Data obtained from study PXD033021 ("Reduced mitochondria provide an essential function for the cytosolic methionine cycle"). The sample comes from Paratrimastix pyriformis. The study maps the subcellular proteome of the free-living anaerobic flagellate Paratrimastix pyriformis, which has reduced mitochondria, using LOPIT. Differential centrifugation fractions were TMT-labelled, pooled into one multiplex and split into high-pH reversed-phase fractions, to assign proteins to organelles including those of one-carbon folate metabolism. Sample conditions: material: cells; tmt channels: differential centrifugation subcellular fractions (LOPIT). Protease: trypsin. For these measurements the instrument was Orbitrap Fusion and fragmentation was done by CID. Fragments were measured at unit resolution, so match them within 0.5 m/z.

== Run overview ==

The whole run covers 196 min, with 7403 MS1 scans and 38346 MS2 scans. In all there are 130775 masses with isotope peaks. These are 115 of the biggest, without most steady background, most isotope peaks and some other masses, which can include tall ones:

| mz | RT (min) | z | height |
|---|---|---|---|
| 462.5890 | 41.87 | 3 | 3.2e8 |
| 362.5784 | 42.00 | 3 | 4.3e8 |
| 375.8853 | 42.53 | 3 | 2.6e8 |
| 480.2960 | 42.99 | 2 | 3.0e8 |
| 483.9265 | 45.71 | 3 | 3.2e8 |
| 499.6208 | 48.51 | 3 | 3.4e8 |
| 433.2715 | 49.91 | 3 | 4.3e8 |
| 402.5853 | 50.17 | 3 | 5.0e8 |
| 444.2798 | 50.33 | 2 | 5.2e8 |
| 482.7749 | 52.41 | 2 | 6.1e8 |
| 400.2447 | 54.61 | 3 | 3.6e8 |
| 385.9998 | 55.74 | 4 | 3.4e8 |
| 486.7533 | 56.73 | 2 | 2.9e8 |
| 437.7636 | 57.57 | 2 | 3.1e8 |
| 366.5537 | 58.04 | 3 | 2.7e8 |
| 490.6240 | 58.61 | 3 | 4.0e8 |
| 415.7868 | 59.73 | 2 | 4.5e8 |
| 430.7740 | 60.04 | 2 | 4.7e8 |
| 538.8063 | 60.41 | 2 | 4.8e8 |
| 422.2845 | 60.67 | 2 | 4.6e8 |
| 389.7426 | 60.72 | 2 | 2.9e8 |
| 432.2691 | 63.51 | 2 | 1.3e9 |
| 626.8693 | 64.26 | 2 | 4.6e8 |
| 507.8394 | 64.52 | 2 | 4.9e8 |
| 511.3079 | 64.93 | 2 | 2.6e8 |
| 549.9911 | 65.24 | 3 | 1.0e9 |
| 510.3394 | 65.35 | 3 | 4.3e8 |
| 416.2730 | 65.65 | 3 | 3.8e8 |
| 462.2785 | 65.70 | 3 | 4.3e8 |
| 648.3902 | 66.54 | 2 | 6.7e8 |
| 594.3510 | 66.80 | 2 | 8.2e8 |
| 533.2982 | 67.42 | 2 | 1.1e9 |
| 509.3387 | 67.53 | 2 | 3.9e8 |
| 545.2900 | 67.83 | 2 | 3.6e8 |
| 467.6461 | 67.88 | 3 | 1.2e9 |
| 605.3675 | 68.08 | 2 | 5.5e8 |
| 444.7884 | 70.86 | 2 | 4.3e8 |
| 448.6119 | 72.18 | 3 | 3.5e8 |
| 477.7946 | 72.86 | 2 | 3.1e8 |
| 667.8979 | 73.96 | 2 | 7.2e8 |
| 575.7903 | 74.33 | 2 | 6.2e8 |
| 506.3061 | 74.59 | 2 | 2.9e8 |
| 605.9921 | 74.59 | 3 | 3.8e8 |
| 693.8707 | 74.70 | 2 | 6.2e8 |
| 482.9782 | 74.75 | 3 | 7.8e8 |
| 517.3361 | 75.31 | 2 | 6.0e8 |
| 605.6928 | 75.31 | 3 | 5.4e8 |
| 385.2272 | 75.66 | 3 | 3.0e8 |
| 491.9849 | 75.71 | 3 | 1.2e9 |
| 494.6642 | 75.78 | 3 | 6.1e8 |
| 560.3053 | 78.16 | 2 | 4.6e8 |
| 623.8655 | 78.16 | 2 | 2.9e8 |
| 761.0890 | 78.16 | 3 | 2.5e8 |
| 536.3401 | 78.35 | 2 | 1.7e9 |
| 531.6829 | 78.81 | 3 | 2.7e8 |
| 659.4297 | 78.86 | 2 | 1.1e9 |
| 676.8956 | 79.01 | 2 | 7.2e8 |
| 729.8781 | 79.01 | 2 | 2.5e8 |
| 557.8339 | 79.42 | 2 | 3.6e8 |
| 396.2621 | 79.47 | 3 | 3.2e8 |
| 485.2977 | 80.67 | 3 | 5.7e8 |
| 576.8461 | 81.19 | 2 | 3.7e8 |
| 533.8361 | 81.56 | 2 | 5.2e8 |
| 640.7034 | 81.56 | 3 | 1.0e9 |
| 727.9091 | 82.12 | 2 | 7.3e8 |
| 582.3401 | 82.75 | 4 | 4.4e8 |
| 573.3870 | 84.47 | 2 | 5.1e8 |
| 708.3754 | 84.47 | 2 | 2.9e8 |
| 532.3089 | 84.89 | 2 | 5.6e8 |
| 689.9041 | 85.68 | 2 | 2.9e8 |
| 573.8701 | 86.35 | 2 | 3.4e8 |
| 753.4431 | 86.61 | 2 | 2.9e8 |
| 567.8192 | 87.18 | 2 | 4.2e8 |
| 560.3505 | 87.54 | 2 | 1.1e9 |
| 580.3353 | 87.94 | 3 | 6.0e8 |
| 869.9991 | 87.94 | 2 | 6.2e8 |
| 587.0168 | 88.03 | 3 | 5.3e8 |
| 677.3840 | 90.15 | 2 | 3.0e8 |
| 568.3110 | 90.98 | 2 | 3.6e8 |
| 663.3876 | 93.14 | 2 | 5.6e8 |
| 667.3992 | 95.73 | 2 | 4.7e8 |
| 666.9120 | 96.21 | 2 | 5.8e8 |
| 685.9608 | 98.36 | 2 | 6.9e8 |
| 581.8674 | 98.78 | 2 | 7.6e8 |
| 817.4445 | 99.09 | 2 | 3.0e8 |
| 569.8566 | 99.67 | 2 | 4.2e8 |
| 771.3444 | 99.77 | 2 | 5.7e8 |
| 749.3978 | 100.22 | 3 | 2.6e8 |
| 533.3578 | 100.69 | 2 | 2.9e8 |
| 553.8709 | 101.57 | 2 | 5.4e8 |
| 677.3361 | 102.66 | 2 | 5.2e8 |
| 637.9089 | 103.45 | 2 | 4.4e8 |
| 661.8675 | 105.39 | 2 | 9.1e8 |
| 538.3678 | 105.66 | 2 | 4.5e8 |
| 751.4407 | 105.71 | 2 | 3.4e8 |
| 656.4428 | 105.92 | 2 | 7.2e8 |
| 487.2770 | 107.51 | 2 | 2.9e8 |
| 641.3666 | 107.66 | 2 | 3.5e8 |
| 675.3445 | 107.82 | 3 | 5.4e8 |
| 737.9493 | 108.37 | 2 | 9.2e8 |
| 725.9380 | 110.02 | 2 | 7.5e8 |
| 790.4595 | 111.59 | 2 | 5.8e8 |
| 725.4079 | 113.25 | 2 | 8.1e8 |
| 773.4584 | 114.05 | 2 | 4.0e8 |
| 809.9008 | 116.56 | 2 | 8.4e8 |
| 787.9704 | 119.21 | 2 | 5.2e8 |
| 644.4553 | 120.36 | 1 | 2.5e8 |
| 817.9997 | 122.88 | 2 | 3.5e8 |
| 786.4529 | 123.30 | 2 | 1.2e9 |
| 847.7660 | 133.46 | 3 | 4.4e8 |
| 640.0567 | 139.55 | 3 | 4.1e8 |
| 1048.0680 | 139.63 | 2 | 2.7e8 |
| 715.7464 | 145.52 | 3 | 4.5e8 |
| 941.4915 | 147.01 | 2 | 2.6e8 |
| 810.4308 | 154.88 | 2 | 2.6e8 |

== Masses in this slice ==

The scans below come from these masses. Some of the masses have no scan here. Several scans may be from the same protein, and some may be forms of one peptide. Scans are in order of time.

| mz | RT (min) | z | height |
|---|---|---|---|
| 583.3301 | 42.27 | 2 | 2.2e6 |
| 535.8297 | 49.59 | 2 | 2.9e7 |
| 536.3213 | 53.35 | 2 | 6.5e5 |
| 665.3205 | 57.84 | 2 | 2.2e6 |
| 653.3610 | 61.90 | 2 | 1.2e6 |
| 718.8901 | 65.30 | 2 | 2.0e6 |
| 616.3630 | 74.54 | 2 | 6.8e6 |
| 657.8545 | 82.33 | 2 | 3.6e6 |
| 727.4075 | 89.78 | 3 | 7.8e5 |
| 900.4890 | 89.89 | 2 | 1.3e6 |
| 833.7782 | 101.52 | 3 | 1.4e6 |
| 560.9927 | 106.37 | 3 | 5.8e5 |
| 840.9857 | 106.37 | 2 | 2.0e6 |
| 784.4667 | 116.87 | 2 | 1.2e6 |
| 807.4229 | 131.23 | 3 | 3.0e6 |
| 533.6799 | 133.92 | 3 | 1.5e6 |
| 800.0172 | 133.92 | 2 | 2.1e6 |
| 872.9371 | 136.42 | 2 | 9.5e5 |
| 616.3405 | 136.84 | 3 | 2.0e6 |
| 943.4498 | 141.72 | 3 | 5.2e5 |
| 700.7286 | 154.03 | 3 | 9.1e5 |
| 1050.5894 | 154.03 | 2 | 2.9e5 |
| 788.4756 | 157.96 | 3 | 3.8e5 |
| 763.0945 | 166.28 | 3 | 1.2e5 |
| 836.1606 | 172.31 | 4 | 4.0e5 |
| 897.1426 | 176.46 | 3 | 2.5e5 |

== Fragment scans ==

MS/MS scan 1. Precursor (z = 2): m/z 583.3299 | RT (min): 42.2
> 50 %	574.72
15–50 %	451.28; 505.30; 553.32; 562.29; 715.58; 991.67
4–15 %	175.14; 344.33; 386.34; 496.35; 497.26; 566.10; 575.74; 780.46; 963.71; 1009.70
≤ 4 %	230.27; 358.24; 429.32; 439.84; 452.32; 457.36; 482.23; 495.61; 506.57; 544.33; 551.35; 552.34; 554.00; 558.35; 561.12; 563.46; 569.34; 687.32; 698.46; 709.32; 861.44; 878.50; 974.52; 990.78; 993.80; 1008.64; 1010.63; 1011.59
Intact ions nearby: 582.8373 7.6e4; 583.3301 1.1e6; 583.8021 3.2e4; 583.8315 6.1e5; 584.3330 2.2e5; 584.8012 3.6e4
Hits: {"(tmt)-DVRDYLR": "tentative, 45%", "other": "tentative, 55%"}
From: Uncharacterized protein (PAPYR_2253, A0ABQ8UUK1), if the peptide is right
Explained peaks:
| m/z | ion |
|---|---|
| 175.14 | y1 |
| 358.24 | b4^2+ |
| 439.84 | b5^2+ |
| 451.28 | y3 |
| 452.32 | y3 M+1 |
| 496.35 | b6^2+ |
| 566.10 | y4 |
| 574.72 | prec-18^2+ |
| 698.46 | b4-17 |
| 715.58 | b4 |
| 861.44 | b5-17 |
| 878.50 | b5 |
| 963.71 | a6 |
| 991.67 | b6 |

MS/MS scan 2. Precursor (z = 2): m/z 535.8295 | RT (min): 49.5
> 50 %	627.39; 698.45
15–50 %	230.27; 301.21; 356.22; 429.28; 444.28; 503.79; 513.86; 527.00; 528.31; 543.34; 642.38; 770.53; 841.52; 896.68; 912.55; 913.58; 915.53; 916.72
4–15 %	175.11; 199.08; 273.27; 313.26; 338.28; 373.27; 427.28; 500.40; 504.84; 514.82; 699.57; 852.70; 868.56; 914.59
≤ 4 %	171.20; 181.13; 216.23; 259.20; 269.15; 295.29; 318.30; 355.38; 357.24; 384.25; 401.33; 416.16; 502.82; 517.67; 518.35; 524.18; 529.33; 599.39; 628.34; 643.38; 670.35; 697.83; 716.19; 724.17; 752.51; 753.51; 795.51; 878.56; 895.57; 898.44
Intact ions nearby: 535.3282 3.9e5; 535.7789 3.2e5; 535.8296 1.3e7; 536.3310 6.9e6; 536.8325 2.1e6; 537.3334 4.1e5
Hits: {"(tmt)-AQVVAPTR": "firm, 99%"}
From: Uncharacterized protein (PAPYR_7429, A0ABQ8UD02)
Explained peaks:
| m/z | ion |
|---|---|
| 175.11 | y1 |
| 259.20 | y2-17 |
| 273.27 | a1 |
| 301.21 | b1 |
| 356.22 | y3-17 |
| 357.24 | y3-17 M+1 |
| 373.27 | y3 |
| 401.33 | a2 |
| 427.28 | y4-17 |
| 429.28 | b2 |
| 444.28 | y4 |
| 500.40 | a3 |
| 527.00 | prec-18^2+ |
| 528.31 | b3 |
| 529.33 | b3 M+1 |
| 543.34 | y5 |
| 599.39 | a4 |
| 627.39 | b4 |
| 628.34 | b4 M+1 |
| 642.38 | y6 |
| 643.38 | y6 M+1 |
| 698.45 | b5 |
| 699.57 | b5 M+1 |
| 752.51 | y7-18 |
| 753.51 | y7-17 |
| 770.53 | y7 |
| 795.51 | b6 |
| 868.56 | a7 |
| 878.56 | b7-18 |
| 896.68 | b7 |

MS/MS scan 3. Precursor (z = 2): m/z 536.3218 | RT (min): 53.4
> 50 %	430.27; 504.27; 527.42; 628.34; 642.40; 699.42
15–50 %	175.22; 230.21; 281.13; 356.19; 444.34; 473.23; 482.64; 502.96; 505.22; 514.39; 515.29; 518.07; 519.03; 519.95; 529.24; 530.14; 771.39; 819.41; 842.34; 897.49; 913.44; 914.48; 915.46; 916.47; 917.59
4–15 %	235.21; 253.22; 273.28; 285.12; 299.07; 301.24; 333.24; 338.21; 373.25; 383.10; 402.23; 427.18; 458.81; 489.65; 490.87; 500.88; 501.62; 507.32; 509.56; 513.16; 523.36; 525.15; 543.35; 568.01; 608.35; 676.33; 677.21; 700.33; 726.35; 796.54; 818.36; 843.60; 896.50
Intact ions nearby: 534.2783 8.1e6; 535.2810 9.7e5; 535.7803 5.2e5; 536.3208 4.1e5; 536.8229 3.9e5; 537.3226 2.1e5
Against scan 2, the neutral mass is about 0.98 Da heavier. Shared peaks include scan 2's b1, y1, y3, y4, y5 and y6.
Hits: {"(tmt)-AQ(deam)VVAPTR": "firm, 99%"}
From: Uncharacterized protein (PAPYR_7429, A0ABQ8UD02)
Explained peaks:
| m/z | ion |
|---|---|
| 175.22 | y1 |
| 273.28 | a1 |
| 301.24 | b1 |
| 356.19 | y3-17 |
| 373.25 | y3 |
| 402.23 | a2 |
| 427.18 | y4-17 |
| 430.27 | b2 |
| 444.34 | y4 |
| 527.42 | prec-18^2+ |
| 529.24 | b3 |
| 543.35 | y5 |
| 628.34 | b4 |
| 642.40 | y6 |
| 699.42 | b5 |
| 700.33 | b5 M+1 |
| 771.39 | y7 |
| 796.54 | b6 |
| 897.49 | b7 |

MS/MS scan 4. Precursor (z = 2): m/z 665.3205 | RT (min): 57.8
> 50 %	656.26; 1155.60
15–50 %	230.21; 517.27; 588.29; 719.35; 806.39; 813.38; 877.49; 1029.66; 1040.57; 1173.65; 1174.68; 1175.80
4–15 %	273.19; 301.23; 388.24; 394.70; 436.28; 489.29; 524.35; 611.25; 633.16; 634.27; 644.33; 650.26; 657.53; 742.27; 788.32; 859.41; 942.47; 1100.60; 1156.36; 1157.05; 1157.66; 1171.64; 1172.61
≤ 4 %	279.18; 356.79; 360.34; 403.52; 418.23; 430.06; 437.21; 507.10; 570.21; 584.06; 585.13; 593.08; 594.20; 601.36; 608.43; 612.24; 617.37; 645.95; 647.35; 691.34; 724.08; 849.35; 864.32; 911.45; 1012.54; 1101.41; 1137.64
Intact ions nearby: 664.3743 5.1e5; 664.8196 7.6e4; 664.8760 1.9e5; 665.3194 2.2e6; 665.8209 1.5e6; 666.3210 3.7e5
Hits: {"(tmt)-ASEAMSAYDR": "firm, 99%"}
From: RNA helicase (PAPYR_7523, A0ABQ8UGY0)
Explained peaks:
| m/z | ion |
|---|---|
| 273.19 | a1 |
| 301.23 | b1 |
| 360.34 | a2 |
| 388.24 | b2 |
| 436.28 | y3-17 |
| 437.21 | y3-17 M+1 |
| 489.29 | a3 |
| 517.27 | b3 |
| 524.35 | y4 |
| 588.29 | b4 |
| 594.20 | y5-17 |
| 611.25 | y5 |
| 612.24 | y5 M+1 |
| 656.26 | prec-18^2+ |
| 691.34 | a5 |
| 719.35 | b5 |
| 742.27 | y6 |
| 788.32 | b6-18 |
| 806.39 | b6 |
| 813.38 | y7 |
| 859.41 | b7-18 |
| 877.49 | b7 |
| 942.47 | y8 |
| 1029.66 | y9 |
| 1040.57 | b8 |
| 1137.64 | b9-18 |
| 1155.60 | b9 |

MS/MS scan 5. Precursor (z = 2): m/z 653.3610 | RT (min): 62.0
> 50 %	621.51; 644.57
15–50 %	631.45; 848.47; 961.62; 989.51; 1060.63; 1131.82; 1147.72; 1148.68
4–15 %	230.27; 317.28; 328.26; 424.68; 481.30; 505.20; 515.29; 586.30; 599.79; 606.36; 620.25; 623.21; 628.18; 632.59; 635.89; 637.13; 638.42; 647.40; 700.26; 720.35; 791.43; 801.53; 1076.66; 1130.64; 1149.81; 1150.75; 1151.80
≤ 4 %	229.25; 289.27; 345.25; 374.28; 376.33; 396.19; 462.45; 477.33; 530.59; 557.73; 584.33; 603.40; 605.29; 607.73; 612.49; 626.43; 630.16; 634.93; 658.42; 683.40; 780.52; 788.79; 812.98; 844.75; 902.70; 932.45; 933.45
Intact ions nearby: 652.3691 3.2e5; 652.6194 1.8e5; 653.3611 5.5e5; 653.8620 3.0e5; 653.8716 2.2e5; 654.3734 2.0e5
Hits: {"(tmt)-SGMTNAGIVAR": "firm, 99%"}
From: Phospholipase D (PAPYR_7269, A0ABQ8UET4)
Explained peaks:
| m/z | ion |
|---|---|
| 229.25 | y2-17 |
| 289.27 | a1 |
| 317.28 | b1 |
| 328.26 | y3-17 |
| 345.25 | y3 |
| 374.28 | b2 |
| 477.33 | a3 |
| 515.29 | y5 |
| 606.36 | b4 |
| 644.57 | prec-18^2+ |
| 683.40 | y7-17 |
| 720.35 | b5 |
| 791.43 | b6 |
| 801.53 | y8 |
| 848.47 | b7 |
| 961.62 | b8 |
| 989.51 | y10 |
| 1060.63 | b9 |
| 1131.82 | b10 |

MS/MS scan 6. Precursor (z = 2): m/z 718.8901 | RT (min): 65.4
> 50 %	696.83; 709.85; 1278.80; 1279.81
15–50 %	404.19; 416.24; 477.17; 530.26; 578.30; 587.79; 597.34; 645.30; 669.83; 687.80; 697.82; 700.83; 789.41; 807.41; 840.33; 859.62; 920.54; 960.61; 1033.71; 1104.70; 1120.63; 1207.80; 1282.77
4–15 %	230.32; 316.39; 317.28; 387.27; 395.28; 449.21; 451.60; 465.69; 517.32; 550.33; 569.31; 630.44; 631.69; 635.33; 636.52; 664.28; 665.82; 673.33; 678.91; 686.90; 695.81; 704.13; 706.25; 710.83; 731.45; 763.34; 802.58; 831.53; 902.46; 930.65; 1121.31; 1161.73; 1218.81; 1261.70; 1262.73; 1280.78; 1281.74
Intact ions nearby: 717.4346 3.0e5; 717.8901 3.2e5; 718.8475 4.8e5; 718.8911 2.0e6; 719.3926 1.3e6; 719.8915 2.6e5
Hits: {"(tmt)-SC(cam)TGATIIAGTR": "firm, 99%"}
From: Phospholipase D (PAPYR_7269, A0ABQ8UET4)
Explained peaks:
| m/z | ion |
|---|---|
| 317.28 | b1 |
| 387.27 | y4-17 |
| 404.19 | y4 |
| 449.21 | a2 |
| 477.17 | b2 |
| 517.32 | y5 |
| 550.33 | a3 |
| 578.30 | b3 |
| 630.44 | y6 |
| 635.33 | b4 |
| 636.52 | b4 M+1 |
| 706.25 | b5 |
| 709.85 | prec-18^2+ |
| 731.45 | y7 |
| 789.41 | b6-18 |
| 802.58 | y8 |
| 807.41 | b6 |
| 859.62 | y9 |
| 902.46 | b7-18 |
| 920.54 | b7 |
| 960.61 | y10 |
| 1033.71 | b8 |
| 1104.70 | b9 |
| 1120.63 | y11 |
| 1161.73 | b10 |
| 1262.73 | b11 |

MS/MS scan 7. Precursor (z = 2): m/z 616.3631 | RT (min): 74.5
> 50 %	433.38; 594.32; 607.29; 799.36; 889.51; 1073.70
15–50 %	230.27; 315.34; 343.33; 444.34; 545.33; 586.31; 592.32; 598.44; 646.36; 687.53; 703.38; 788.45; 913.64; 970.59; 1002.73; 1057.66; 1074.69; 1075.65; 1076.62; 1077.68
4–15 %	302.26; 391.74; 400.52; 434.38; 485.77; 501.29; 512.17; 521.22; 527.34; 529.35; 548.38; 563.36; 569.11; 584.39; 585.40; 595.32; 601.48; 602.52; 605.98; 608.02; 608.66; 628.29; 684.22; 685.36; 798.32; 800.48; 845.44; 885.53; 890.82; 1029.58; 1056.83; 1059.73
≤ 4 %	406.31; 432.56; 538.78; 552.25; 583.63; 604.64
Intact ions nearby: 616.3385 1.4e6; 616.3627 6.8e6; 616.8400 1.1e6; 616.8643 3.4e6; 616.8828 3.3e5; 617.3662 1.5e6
Hits: {"(tmt)-LTTTGPLGSR": "firm, 99%"}
From: 5' nucleotidase family protein (PAPYR_9633, A0ABQ8U7V1)
Explained peaks:
| m/z | ion |
|---|---|
| 302.26 | y3-17 |
| 315.34 | a1 |
| 343.33 | b1 |
| 444.34 | b2 |
| 527.34 | b3-18 |
| 529.35 | y5 |
| 545.33 | b3 |
| 586.31 | y6 |
| 607.29 | prec-18^2+ |
| 646.36 | b4 |
| 687.53 | y7 |
| 703.38 | b5 |
| 788.45 | y8 |
| 800.48 | b6 |
| 885.53 | a7 |
| 889.51 | y9 |
| 913.64 | b7 |
| 970.59 | b8 |
| 1057.66 | b9 |

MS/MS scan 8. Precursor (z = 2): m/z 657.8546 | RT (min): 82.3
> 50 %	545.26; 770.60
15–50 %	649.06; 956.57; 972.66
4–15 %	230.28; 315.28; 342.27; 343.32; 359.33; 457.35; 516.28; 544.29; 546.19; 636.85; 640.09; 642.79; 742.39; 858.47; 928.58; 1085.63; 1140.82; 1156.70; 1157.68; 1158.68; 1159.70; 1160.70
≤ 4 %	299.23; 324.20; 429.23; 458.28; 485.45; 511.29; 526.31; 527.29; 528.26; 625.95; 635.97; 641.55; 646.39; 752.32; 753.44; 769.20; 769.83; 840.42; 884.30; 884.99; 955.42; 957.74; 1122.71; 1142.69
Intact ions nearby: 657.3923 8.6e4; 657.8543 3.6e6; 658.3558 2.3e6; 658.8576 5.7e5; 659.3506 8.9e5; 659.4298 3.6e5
Hits: {"(tmt)-LNSPEWPSR": "firm, 99%"}
From: Importin subunit beta-2 (PAPYR_4614, A0ABQ8UJC2)
Explained peaks:
| m/z | ion |
|---|---|
| 315.28 | a1 |
| 342.27 | y3-17 |
| 359.33 | y3 |
| 457.35 | b2 |
| 458.28 | b2 M+1 |
| 516.28 | a3 |
| 544.29 | b3 |
| 545.26 | y4 |
| 546.19 | y4 M+1 |
| 641.55 | b4 |
| 649.06 | prec-18^2+ |
| 770.60 | b5 |
| 858.47 | y7 |
| 928.58 | a6 |
| 955.42 | y8-17 |
| 956.57 | b6 |
| 957.74 | b6 M+1 |
| 972.66 | y8 |
| 1140.82 | b8 |

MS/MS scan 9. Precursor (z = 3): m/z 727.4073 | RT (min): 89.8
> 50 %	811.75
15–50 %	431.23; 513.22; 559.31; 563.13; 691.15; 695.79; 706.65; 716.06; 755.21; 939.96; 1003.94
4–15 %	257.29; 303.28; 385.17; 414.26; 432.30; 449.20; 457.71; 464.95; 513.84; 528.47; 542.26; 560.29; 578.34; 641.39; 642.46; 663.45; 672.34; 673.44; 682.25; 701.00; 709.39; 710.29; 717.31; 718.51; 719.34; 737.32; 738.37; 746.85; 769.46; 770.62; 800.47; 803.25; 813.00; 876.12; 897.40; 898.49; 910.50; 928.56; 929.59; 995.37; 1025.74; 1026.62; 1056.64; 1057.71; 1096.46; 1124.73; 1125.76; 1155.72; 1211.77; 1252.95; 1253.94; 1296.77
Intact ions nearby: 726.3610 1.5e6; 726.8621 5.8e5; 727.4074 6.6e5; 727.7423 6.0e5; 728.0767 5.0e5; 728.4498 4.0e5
Hits: {"(tmt)-AQVLQQQVQQQIQQQR": "firm, 99%"}
From: Golgin 84 (PAPYR_6915, A0ABQ8UE72)
Explained peaks:
| m/z | ion |
|---|---|
| 303.28 | y2 |
| 414.26 | y3-17 |
| 431.23 | y3 |
| 432.30 | y3 M+1 |
| 464.95 | y7^2+ |
| 528.47 | b3 |
| 542.26 | y4-17 |
| 559.31 | y4 |
| 560.29 | y4 M+1 |
| 563.13 | b8^2+ |
| 578.34 | y9^2+ |
| 641.39 | b4 |
| 672.34 | y5 |
| 673.44 | y5 M+1 |
| 691.15 | b10^2+ |
| 706.65 | y11^2+ |
| 755.21 | b11^2+ |
| 769.46 | b5 |
| 800.47 | y6 |
| 811.75 | b12^2+ |
| 910.50 | y7-18 |
| 928.56 | y7 |
| 929.59 | y7 M+1 |
| 1003.94 | b15^2+ |
| 1025.74 | b7 |
| 1026.62 | b7 M+1 |
| 1056.64 | y8 |
| 1057.71 | y8 M+1 |
| 1124.73 | b8 |
| 1125.76 | b8 M+1 |
| 1155.72 | y9 |

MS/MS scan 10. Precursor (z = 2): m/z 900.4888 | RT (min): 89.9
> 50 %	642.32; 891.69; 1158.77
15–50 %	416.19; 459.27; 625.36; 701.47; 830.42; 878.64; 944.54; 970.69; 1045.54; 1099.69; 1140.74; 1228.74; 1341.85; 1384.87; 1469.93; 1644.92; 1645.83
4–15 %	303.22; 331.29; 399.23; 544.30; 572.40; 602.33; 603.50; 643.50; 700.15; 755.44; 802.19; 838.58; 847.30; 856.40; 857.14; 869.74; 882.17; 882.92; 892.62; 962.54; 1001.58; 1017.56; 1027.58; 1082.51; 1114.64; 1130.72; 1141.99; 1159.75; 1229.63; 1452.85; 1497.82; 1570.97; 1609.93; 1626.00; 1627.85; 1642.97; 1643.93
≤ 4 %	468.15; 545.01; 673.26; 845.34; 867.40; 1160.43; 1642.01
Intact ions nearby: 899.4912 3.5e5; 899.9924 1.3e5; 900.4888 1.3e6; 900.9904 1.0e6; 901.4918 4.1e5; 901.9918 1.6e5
Hits: {"(tmt)-TQLEENTIPEIQR": "firm, 99%"}
From: RNA helicase (PAPYR_7523, A0ABQ8UGY0)
Explained peaks:
| m/z | ion |
|---|---|
| 331.29 | b1 |
| 399.23 | y3-17 |
| 416.19 | y3 |
| 459.27 | b2 |
| 544.30 | a3 |
| 572.40 | b3 |
| 625.36 | y5-17 |
| 642.32 | y5 |
| 643.50 | y5 M+1 |
| 701.47 | b4 |
| 755.44 | y6 |
| 830.42 | b5 |
| 838.58 | y7-18 |
| 856.40 | y7 |
| 891.69 | prec-18^2+ |
| 944.54 | b6 |
| 970.69 | y8 |
| 1017.56 | a7 |
| 1027.58 | b7-18 |
| 1045.54 | b7 |
| 1082.51 | y9-17 |
| 1099.69 | y9 |
| 1130.72 | a8 |
| 1140.74 | b8-18 |
| 1158.77 | b8 |
| 1159.75 | b8 M+1 |
| 1228.74 | y10 |
| 1229.63 | y10 M+1 |
| 1341.85 | y11 |
| 1384.87 | b10 |
| 1452.85 | y12-17 |
| 1469.93 | y12 |
| 1497.82 | b11 |
| 1626.00 | b12 |

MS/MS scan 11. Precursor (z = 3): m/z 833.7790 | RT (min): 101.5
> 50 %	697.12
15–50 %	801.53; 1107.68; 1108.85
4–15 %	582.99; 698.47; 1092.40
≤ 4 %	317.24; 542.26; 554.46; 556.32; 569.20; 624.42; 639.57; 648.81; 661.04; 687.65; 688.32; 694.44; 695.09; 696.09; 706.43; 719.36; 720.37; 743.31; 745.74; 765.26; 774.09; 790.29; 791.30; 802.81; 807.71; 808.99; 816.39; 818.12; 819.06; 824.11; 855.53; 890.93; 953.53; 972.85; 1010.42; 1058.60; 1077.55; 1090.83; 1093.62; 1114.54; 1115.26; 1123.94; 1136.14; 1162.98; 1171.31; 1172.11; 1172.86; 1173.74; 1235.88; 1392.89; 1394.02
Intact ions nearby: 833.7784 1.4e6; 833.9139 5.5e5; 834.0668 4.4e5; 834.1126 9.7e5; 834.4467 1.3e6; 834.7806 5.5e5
Hits: {"(tmt)-SPARPLPSELDPGYAYGNLPR": "firm, 99%"}
From: RNA helicase (PAPYR_7523, A0ABQ8UGY0)
Explained peaks:
| m/z | ion |
|---|---|
| 317.24 | b1 |
| 554.46 | y10^2+ |
| 582.99 | b9^2+ |
| 639.57 | b10^2+ |
| 697.12 | b11^2+ |
| 790.29 | y7 |
| 791.30 | y7 M+1 |
| 1092.40 | y20^2+ |
| 1107.68 | y10 |
| 1392.89 | b11 |
| 1394.02 | b11 M+1 |

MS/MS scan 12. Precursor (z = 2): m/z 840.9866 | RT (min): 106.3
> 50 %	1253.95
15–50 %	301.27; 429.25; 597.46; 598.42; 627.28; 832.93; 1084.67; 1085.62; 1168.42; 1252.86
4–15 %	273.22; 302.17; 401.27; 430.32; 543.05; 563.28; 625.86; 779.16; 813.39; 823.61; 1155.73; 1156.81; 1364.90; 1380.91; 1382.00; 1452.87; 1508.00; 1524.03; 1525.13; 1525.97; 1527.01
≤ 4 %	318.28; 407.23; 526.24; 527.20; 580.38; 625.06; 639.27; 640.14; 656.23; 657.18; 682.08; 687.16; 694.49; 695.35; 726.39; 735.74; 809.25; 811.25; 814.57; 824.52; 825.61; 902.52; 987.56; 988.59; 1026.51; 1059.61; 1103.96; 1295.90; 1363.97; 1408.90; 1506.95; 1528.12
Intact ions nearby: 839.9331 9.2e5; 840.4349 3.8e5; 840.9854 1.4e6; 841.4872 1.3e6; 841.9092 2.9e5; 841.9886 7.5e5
Hits: {"(tmt)-AQPPAFNEPLIVR": "firm, 99%"}
From: Developmentally-regulated GTP-binding protein 2 (PAPYR_3672, A0ABQ8UM67)
Explained peaks:
| m/z | ion |
|---|---|
| 273.22 | a1 |
| 301.27 | b1 |
| 401.27 | a2 |
| 429.25 | b2 |
| 430.32 | b2 M+1 |
| 526.24 | b3 |
| 580.38 | y5-17 |
| 597.46 | y5 |
| 598.42 | y5 M+1 |
| 627.28 | y11^2+ |
| 694.49 | b5 |
| 726.39 | y6 |
| 823.61 | b6-18 or y7-17 |
| 832.93 | prec-17^2+ |
| 987.56 | y8 |
| 988.59 | y8 M+1 |
| 1084.67 | b8 |
| 1155.73 | y10 |
| 1252.86 | y11 |
| 1380.91 | y12 |
| 1506.95 | b12 |

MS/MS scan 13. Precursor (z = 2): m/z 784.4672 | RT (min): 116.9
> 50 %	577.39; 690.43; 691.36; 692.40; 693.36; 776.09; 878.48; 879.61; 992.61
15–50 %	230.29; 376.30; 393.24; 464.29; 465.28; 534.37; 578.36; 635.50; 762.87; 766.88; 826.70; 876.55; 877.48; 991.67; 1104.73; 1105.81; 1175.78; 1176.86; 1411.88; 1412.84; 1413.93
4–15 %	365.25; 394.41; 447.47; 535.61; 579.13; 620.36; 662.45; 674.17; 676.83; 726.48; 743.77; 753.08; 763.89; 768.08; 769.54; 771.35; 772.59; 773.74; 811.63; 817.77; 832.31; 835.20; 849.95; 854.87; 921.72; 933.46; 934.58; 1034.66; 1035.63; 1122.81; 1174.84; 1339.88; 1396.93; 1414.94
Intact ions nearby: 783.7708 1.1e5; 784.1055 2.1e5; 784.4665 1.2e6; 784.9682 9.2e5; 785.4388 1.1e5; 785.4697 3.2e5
Hits: {"(tmt)-YALLWGTSAK(tmt)": "firm, 99%"}
From: Developmentally-regulated GTP-binding protein 2 (PAPYR_3672, A0ABQ8UM67)
Explained peaks:
| m/z | ion |
|---|---|
| 365.25 | a1 |
| 376.30 | y1 |
| 393.24 | b1 |
| 394.41 | b1 M+1 |
| 447.47 | y2 |
| 464.29 | b2 |
| 534.37 | y3 |
| 577.39 | b3 |
| 578.36 | b3 M+1 |
| 635.50 | y4 |
| 662.45 | a4 |
| 690.43 | b4 |
| 692.40 | y5 |
| 876.55 | b5 |
| 878.48 | y6 |
| 933.46 | b6 |
| 991.67 | y7 |
| 1034.66 | b7 |
| 1104.73 | y8 |
| 1175.78 | y9 |

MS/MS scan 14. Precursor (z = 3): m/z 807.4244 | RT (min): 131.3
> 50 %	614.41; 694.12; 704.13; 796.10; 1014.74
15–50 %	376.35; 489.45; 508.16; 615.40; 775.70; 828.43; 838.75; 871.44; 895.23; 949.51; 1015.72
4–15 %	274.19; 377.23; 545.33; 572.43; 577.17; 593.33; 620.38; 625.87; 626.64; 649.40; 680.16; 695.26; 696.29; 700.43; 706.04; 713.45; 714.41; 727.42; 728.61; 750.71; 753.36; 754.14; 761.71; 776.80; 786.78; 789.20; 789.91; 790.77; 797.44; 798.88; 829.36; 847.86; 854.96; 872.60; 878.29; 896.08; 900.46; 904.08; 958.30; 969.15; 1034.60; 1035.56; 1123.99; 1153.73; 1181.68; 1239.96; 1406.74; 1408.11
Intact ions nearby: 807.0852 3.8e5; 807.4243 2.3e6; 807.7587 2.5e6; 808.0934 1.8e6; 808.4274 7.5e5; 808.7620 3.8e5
Hits: {"(tmt)-TQLGAQWPQFYGSLPQDVR": "firm, 99%"}
From: Importin subunit beta-2 (PAPYR_4614, A0ABQ8UJC2)
Explained peaks:
| m/z | ion |
|---|---|
| 274.19 | y2 |
| 572.43 | b3 |
| 614.41 | y5 |
| 615.40 | y5 M+1 |
| 620.38 | b9^2+ |
| 694.12 | b10^2+ |
| 700.43 | b5 |
| 704.13 | y12^2+ |
| 727.42 | y6 |
| 728.61 | y6 M+1 |
| 775.70 | b11^2+ |
| 828.43 | b6 |
| 829.36 | b6 M+1 |
| 838.75 | b13-18^2+ |
| 871.44 | y8 |
| 872.60 | y8 M+1 |
| 895.23 | b14-18^2+ |
| 904.08 | b14^2+ |
| 1014.74 | b7 |
| 1015.72 | b7 M+1 |
| 1034.60 | y9 |
| 1035.56 | y9 M+1 |
| 1123.99 | b18^2+ |
| 1181.68 | y10 |
| 1406.74 | y12 |

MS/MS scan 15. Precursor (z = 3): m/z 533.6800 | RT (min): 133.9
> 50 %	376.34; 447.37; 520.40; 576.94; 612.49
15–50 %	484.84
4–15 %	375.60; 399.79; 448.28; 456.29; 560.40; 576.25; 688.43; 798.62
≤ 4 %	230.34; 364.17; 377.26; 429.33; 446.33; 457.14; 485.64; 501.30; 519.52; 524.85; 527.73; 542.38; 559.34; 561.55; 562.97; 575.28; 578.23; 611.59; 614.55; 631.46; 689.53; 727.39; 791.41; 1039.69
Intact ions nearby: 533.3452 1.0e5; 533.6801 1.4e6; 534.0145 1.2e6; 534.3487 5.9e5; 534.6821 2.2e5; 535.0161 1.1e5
Hits: {"(tmt)-EAAILALGAIAK(tmt)": "firm, 99%"}
From: Importin subunit beta-2 (PAPYR_4614, A0ABQ8UJC2)
Explained peaks:
| m/z | ion |
|---|---|
| 376.34 | y1 |
| 377.26 | y1 M+1 |
| 399.79 | b6^2+ |
| 429.33 | y2-18 |
| 447.37 | y2 |
| 448.28 | y2 M+1 |
| 456.29 | b7^2+ |
| 484.84 | b8^2+ |
| 501.30 | b3 |
| 520.40 | b9^2+ |
| 560.40 | y3 |
| 561.55 | y3 M+1 |
| 576.94 | b10^2+ |
| 612.49 | b11^2+ |
| 631.46 | y4 |
| 688.43 | y5 |
| 689.53 | y5 M+1 |
| 798.62 | b6 |
| 1039.69 | b9 |

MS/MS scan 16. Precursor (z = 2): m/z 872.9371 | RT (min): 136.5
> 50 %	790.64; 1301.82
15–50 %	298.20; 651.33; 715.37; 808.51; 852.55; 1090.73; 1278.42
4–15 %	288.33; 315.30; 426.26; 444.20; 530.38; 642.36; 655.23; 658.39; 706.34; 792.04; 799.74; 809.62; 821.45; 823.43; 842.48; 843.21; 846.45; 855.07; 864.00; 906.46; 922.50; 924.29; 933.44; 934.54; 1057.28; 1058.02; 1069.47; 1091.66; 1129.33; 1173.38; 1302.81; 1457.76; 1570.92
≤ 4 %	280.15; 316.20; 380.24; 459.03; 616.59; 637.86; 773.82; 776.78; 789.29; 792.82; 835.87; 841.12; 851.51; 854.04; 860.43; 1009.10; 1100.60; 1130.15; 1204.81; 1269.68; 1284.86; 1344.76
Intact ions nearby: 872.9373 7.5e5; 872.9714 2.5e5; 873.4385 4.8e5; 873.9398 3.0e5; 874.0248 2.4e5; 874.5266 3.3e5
Hits: {"(ac)-SWQPNPATYQEILR": "firm, 99%"}
From: Importin subunit beta-2 (PAPYR_4614, A0ABQ8UJC2)
Explained peaks:
| m/z | ion |
|---|---|
| 288.33 | y2 |
| 298.20 | b2-18 |
| 316.20 | b2 |
| 426.26 | b3-18 |
| 444.20 | b3 |
| 530.38 | y4 |
| 642.36 | y11-18^2+ |
| 651.33 | y11^2+ |
| 655.23 | b5 |
| 658.39 | y5 |
| 715.37 | y12^2+ |
| 808.51 | y13^2+ |
| 821.45 | y6 |
| 823.43 | b7 |
| 864.00 | prec-18^2+ |
| 906.46 | b8-18 |
| 922.50 | y7 |
| 1069.47 | b9-18 |
| 1090.73 | y9 |
| 1091.66 | y9 M+1 |
| 1204.81 | y10 |
| 1301.82 | y11 |
| 1302.81 | y11 M+1 |
| 1344.76 | b11 |
| 1457.76 | b12 |
| 1570.92 | b13 |

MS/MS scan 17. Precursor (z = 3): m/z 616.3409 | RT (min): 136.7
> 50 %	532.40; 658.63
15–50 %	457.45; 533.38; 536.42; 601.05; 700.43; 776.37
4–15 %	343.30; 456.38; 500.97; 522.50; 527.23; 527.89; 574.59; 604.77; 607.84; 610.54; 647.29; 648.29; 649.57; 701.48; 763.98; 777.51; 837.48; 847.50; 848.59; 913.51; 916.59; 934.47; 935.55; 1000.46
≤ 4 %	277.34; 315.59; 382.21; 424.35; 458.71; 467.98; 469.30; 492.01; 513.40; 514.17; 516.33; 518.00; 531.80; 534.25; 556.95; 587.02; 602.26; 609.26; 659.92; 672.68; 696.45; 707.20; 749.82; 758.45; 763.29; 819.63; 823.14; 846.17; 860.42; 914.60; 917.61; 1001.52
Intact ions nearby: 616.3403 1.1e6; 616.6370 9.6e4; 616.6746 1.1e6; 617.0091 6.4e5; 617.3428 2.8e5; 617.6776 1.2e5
Hits: {"(tmt)-LIPFFSHEDPIFR": "firm, 99%"}
From: Importin subunit beta-2 (PAPYR_4614, A0ABQ8UJC2)
Explained peaks:
| m/z | ion |
|---|---|
| 343.30 | b1 |
| 456.38 | b2 |
| 457.45 | y7^2+ |
| 500.97 | y8^2+ |
| 532.40 | y4 |
| 533.38 | y4 M+1 |
| 536.42 | b7^2+ |
| 601.05 | b8^2+ |
| 610.54 | prec-18^3+ |
| 647.29 | y5 |
| 648.29 | y5 M+1 |
| 649.57 | b9-18^2+ |
| 658.63 | b9^2+ |
| 696.45 | y11^2+ |
| 700.43 | b4 |
| 701.48 | b4 M+1 |
| 776.37 | y6 |
| 777.51 | y6 M+1 |
| 847.50 | b5 |
| 913.51 | y7 |
| 914.60 | y7 M+1 |
| 934.47 | b6 |
| 1000.46 | y8 |
| 1001.52 | y8 M+1 |

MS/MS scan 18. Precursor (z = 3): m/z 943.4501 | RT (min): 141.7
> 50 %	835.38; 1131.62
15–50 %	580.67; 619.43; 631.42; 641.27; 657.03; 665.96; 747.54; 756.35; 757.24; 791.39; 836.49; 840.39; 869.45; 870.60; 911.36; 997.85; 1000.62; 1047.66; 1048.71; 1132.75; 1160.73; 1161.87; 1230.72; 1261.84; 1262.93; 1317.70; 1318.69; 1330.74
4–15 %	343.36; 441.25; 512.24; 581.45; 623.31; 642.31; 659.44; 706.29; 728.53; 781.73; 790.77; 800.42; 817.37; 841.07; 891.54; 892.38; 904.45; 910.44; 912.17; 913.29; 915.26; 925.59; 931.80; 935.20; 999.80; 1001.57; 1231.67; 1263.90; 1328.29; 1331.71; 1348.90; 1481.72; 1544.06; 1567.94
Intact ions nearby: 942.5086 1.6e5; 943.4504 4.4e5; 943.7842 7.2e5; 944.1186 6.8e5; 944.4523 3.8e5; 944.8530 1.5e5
Hits: {"(tmt)-EFLSEPDLTSYSVMMLDEAHER": "firm, 99%"}
From: RNA helicase (PAPYR_7523, A0ABQ8UGY0)
Explained peaks:
| m/z | ion |
|---|---|
| 441.25 | y3 |
| 512.24 | y4 |
| 619.43 | b3 |
| 623.31 | y5-18 |
| 631.42 | b9^2+ |
| 641.27 | y5 |
| 642.31 | y5 M+1 |
| 659.44 | y11^2+ |
| 706.29 | b4 |
| 747.54 | b11-18^2+ |
| 756.35 | y6 |
| 757.24 | y6 M+1 |
| 869.45 | y7 |
| 870.60 | y7 M+1 |
| 891.54 | y15^2+ |
| 915.26 | b14^2+ |
| 997.85 | y17^2+ |
| 1000.62 | y8 |
| 1001.57 | y8 M+1 |
| 1047.66 | b7 |
| 1048.71 | b7 M+1 |
| 1131.62 | y9 |
| 1132.75 | y9 M+1 |
| 1160.73 | b8 |
| 1161.87 | b8 M+1 |
| 1230.72 | y10 |
| 1231.67 | y10 M+1 |
| 1261.84 | b9 |
| 1317.70 | y11 |
| 1318.69 | y11 M+1 |
| 1330.74 | b10-18 |
| 1331.71 | b10-18 M+1 |
| 1348.90 | b10 |
| 1567.94 | y13 |

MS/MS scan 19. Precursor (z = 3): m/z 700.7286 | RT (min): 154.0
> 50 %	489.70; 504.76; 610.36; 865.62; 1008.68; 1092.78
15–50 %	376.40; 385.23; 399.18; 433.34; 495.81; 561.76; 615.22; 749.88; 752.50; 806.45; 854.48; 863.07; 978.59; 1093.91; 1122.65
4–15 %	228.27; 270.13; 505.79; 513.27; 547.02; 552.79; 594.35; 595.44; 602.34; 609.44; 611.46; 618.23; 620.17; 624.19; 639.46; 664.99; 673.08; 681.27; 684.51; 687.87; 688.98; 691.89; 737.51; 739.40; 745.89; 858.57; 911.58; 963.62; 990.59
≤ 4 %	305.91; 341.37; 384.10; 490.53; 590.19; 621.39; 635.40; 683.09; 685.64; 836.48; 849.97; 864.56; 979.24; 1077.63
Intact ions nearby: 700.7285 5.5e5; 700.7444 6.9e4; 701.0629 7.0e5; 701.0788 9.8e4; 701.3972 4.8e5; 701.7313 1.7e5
Hits: {"(tmt)-YVFLLLNPGDEPQPLR": "firm, 99%"}
From: Multi Antimicrobial Extrusion (PAPYR_1668, A0ABQ8US49)
Explained peaks:
| m/z | ion |
|---|---|
| 305.91 | y5^2+ |
| 385.23 | y3 |
| 433.34 | b5^2+ |
| 504.76 | y9^2+ |
| 513.27 | y4 |
| 547.02 | b7^2+ |
| 561.76 | y10^2+ |
| 595.44 | b8^2+ |
| 610.36 | y5 |
| 615.22 | b9-18^2+ |
| 618.23 | y11^2+ |
| 624.19 | b9^2+ |
| 639.46 | b3 |
| 739.40 | y6 |
| 745.89 | b11^2+ |
| 752.50 | b4 |
| 836.48 | y7-18 |
| 854.48 | y7 |
| 858.57 | b13^2+ |
| 865.62 | b5 |
| 911.58 | y8 |
| 963.62 | b15^2+ |
| 978.59 | b6 |
| 990.59 | y9-18 |
| 1008.68 | y9 |
| 1092.78 | b7 |
| 1093.91 | b7 M+1 |
| 1122.65 | y10 |

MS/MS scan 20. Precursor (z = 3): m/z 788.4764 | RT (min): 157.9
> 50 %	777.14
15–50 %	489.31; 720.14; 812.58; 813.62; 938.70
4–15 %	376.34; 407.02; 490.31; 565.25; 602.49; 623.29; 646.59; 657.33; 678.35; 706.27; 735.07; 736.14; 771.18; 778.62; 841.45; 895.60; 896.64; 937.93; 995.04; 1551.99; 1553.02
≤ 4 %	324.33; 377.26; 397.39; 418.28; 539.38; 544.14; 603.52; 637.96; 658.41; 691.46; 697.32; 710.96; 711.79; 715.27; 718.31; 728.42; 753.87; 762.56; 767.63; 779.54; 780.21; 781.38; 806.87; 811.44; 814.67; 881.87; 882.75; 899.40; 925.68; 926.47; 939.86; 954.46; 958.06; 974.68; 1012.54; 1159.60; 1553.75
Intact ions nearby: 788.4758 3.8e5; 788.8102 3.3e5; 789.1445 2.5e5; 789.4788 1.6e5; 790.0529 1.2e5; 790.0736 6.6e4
Hits: {"(tmt)-PVLNQNPPSDFIPLILK(tmt)": "firm, 99%"}
From: Importin subunit beta-2 (PAPYR_4614, A0ABQ8UJC2)
Explained peaks:
| m/z | ion |
|---|---|
| 376.34 | y1 |
| 377.26 | y1 M+1 |
| 407.02 | y5^2+ |
| 489.31 | y2 |
| 490.31 | y2 M+1 |
| 539.38 | b3 |
| 602.49 | y3 |
| 603.52 | y3 M+1 |
| 646.59 | b10^2+ |
| 710.96 | b11-18^2+ |
| 720.14 | b11^2+ |
| 735.07 | y11^2+ |
| 781.38 | b5 |
| 812.58 | y5 |
| 813.62 | y5 M+1 |
| 881.87 | b14^2+ |
| 895.60 | b6 |
| 896.64 | b6 M+1 |
| 995.04 | b16^2+ |
| 1551.99 | b12 |

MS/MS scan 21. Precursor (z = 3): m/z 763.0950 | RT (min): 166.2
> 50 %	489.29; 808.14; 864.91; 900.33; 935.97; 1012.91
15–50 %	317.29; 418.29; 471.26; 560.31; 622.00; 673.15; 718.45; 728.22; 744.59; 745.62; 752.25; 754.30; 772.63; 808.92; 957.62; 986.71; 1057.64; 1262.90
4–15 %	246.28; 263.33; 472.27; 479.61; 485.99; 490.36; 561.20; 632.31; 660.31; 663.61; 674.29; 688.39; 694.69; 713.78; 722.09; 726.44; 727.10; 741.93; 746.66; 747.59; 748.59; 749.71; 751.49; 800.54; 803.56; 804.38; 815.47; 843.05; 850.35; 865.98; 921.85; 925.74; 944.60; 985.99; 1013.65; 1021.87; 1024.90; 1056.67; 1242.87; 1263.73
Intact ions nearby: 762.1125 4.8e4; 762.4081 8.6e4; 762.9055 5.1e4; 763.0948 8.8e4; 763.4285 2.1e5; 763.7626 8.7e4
Hits: {"(tmt)-GPYTLPVVWTEAALAATAAR": "firm, 99%"}
From: Uncharacterized protein (PAPYR_2733, A0ABQ8UU49)
Explained peaks:
| m/z | ion |
|---|---|
| 246.28 | y2 |
| 317.29 | y3 |
| 418.29 | y4 |
| 489.29 | y5 |
| 490.36 | y5 M+1 |
| 560.31 | y6 |
| 561.20 | y6 M+1 |
| 663.61 | b10-18^2+ |
| 726.44 | y8-18 |
| 728.22 | b11-18^2+ |
| 744.59 | y8 |
| 772.63 | b12^2+ |
| 808.14 | b13^2+ |
| 815.47 | y9 |
| 864.91 | b14^2+ |
| 900.33 | b15^2+ |
| 935.97 | b16^2+ |
| 944.60 | y10 |
| 957.62 | b7 |
| 985.99 | b17^2+ |
| 1012.91 | b18-18^2+ |
| 1021.87 | b18^2+ |
| 1056.67 | b8 |
| 1242.87 | b9 |

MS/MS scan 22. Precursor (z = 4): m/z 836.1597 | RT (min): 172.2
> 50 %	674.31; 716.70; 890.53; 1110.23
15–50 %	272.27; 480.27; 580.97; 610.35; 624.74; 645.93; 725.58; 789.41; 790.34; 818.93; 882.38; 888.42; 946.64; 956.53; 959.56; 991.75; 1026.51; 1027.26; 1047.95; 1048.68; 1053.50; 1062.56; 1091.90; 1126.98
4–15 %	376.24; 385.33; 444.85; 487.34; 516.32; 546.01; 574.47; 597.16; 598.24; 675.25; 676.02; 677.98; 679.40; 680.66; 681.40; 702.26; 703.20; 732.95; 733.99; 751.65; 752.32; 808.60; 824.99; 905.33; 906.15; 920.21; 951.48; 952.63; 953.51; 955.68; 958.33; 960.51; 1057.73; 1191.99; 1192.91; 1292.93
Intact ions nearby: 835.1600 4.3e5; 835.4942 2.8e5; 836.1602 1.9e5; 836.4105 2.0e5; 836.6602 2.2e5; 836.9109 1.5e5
Hits: {"(tmt)-DAEEDVAMEAC(cam)EFIAALSEK(tmt)PELC(cam)R": "firm, 99%"}
From: Importin subunit beta-2 (PAPYR_4614, A0ABQ8UJC2)
Explained peaks:
| m/z | ion |
|---|---|
| 516.32 | y6^2+ |
| 580.97 | y7^2+ |
| 674.31 | y5 or b4 |
| 716.70 | y10^2+ |
| 789.41 | b5 |
| 808.60 | y12^2+ |
| 818.93 | y19^3+ |
| 882.38 | y13^2+ |
| 888.42 | b6 |
| 890.53 | y21^3+ |
| 946.64 | y14^2+ |
| 959.56 | b7 |
| 960.51 | b7 M+1 |
| 991.75 | b16^2+ |
| 1026.51 | y15^2+ |
| 1047.95 | b17^2+ |
| 1091.90 | b18^2+ |
| 1126.98 | y17^2+ |
| 1191.99 | y18^2+ |

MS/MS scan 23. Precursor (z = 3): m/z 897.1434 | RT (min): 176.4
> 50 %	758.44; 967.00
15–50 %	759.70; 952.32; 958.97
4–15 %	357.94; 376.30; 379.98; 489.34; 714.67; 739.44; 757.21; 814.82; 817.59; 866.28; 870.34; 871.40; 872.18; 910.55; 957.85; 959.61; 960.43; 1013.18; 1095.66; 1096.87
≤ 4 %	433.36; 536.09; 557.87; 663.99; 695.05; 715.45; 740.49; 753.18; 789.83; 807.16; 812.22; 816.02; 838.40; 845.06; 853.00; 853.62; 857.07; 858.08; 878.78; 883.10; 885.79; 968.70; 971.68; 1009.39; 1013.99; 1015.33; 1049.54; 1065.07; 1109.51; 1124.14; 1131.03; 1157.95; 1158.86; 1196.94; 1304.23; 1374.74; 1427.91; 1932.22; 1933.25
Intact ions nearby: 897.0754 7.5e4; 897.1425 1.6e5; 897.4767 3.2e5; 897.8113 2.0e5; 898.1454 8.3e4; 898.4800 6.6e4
Hits: unknown

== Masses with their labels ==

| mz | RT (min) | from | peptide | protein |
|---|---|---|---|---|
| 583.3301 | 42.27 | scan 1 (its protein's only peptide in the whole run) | (tmt)-DVRDYLR (only a guess) | Uncharacterized protein (A0ABQ8UUK1), if the peptide is right (rests on one peptide) |
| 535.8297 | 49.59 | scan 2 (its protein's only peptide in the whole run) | (tmt)-AQVVAPTR | Uncharacterized protein (A0ABQ8UD02) (rests on one peptide) |
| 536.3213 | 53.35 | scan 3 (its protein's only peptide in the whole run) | (tmt)-AQ(deam)VVAPTR | Uncharacterized protein (A0ABQ8UD02) (rests on one peptide) |
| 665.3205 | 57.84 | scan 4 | (tmt)-ASEAMSAYDR | RNA helicase (A0ABQ8UGY0) |
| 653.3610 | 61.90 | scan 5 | (tmt)-SGMTNAGIVAR | Phospholipase D (A0ABQ8UET4) |
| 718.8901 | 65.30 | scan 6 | (tmt)-SC(cam)TGATIIAGTR | Phospholipase D (A0ABQ8UET4) |
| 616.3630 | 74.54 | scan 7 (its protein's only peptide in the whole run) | (tmt)-LTTTGPLGSR | 5' nucleotidase family protein (A0ABQ8U7V1) (rests on one peptide) |
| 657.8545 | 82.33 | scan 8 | (tmt)-LNSPEWPSR | Importin subunit beta-2 (A0ABQ8UJC2) |
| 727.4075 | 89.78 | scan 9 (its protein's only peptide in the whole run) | (tmt)-AQVLQQQVQQQIQQQR | Golgin 84 (A0ABQ8UE72) (rests on one peptide) |
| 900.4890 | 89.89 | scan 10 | (tmt)-TQLEENTIPEIQR | RNA helicase (A0ABQ8UGY0) |
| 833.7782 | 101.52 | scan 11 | (tmt)-SPARPLPSELDPGYAYGNLPR | RNA helicase (A0ABQ8UGY0) |
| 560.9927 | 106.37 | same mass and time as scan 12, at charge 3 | (tmt)-AQPPAFNEPLIVR | Developmentally-regulated GTP-binding protein 2 (A0ABQ8UM67) |
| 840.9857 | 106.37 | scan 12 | (tmt)-AQPPAFNEPLIVR | Developmentally-regulated GTP-binding protein 2 (A0ABQ8UM67) |
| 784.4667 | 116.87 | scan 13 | (tmt)-YALLWGTSAK(tmt) | Developmentally-regulated GTP-binding protein 2 (A0ABQ8UM67) |
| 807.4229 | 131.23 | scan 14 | (tmt)-TQLGAQWPQFYGSLPQDVR | Importin subunit beta-2 (A0ABQ8UJC2) |
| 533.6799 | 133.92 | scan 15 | (tmt)-EAAILALGAIAK(tmt) | Importin subunit beta-2 (A0ABQ8UJC2) |
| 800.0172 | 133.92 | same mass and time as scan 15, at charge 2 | (tmt)-EAAILALGAIAK(tmt) | Importin subunit beta-2 (A0ABQ8UJC2) |
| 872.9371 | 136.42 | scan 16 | (ac)-SWQPNPATYQEILR | Importin subunit beta-2 (A0ABQ8UJC2) |
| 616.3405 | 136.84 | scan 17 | (tmt)-LIPFFSHEDPIFR | Importin subunit beta-2 (A0ABQ8UJC2) |
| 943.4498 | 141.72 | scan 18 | (tmt)-EFLSEPDLTSYSVMMLDEAHER | RNA helicase (A0ABQ8UGY0) |
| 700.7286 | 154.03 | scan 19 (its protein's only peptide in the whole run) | (tmt)-YVFLLLNPGDEPQPLR | Multi Antimicrobial Extrusion (A0ABQ8US49) (rests on one peptide) |
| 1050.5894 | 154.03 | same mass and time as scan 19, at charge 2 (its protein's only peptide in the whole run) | (tmt)-YVFLLLNPGDEPQPLR | Multi Antimicrobial Extrusion (A0ABQ8US49) (rests on one peptide) |
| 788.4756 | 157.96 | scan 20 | (tmt)-PVLNQNPPSDFIPLILK(tmt) | Importin subunit beta-2 (A0ABQ8UJC2) |
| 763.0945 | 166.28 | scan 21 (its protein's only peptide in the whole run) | (tmt)-GPYTLPVVWTEAALAATAAR | Uncharacterized protein (A0ABQ8UU49) (rests on one peptide) |
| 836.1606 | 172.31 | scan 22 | (tmt)-DAEEDVAMEAC(cam)EFIAALSEK(tmt)PELC(cam)R | Importin subunit beta-2 (A0ABQ8UJC2) |
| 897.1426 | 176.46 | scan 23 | not assigned | - |

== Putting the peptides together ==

- Scans 4, 10, 11 and 18: 4 peptides of RNA helicase (PAPYR_7523, A0ABQ8UGY0). These scans cover residues 112-132, 734-743, 856-877 and 1071-1083 of its 1371 residues.
- Scans 5 and 6: 2 peptides of Phospholipase D (PAPYR_7269, A0ABQ8UET4). These scans cover residues 728-738 and 2407-2418 of its 2799 residues.
- Scans 8, 14, 15, 16, 17, 20 and 22: 7 peptides of Importin subunit beta-2 (PAPYR_4614, A0ABQ8UJC2). These scans cover residues 2-15, 177-189, 273-297, 302-318, 424-444 and 929-947 of its 957 residues.
- Scans 12 and 13: 2 peptides of Developmentally-regulated GTP-binding protein 2 (PAPYR_3672, A0ABQ8UM67). These scans cover residues 255-267 and 289-298 of its 324 residues.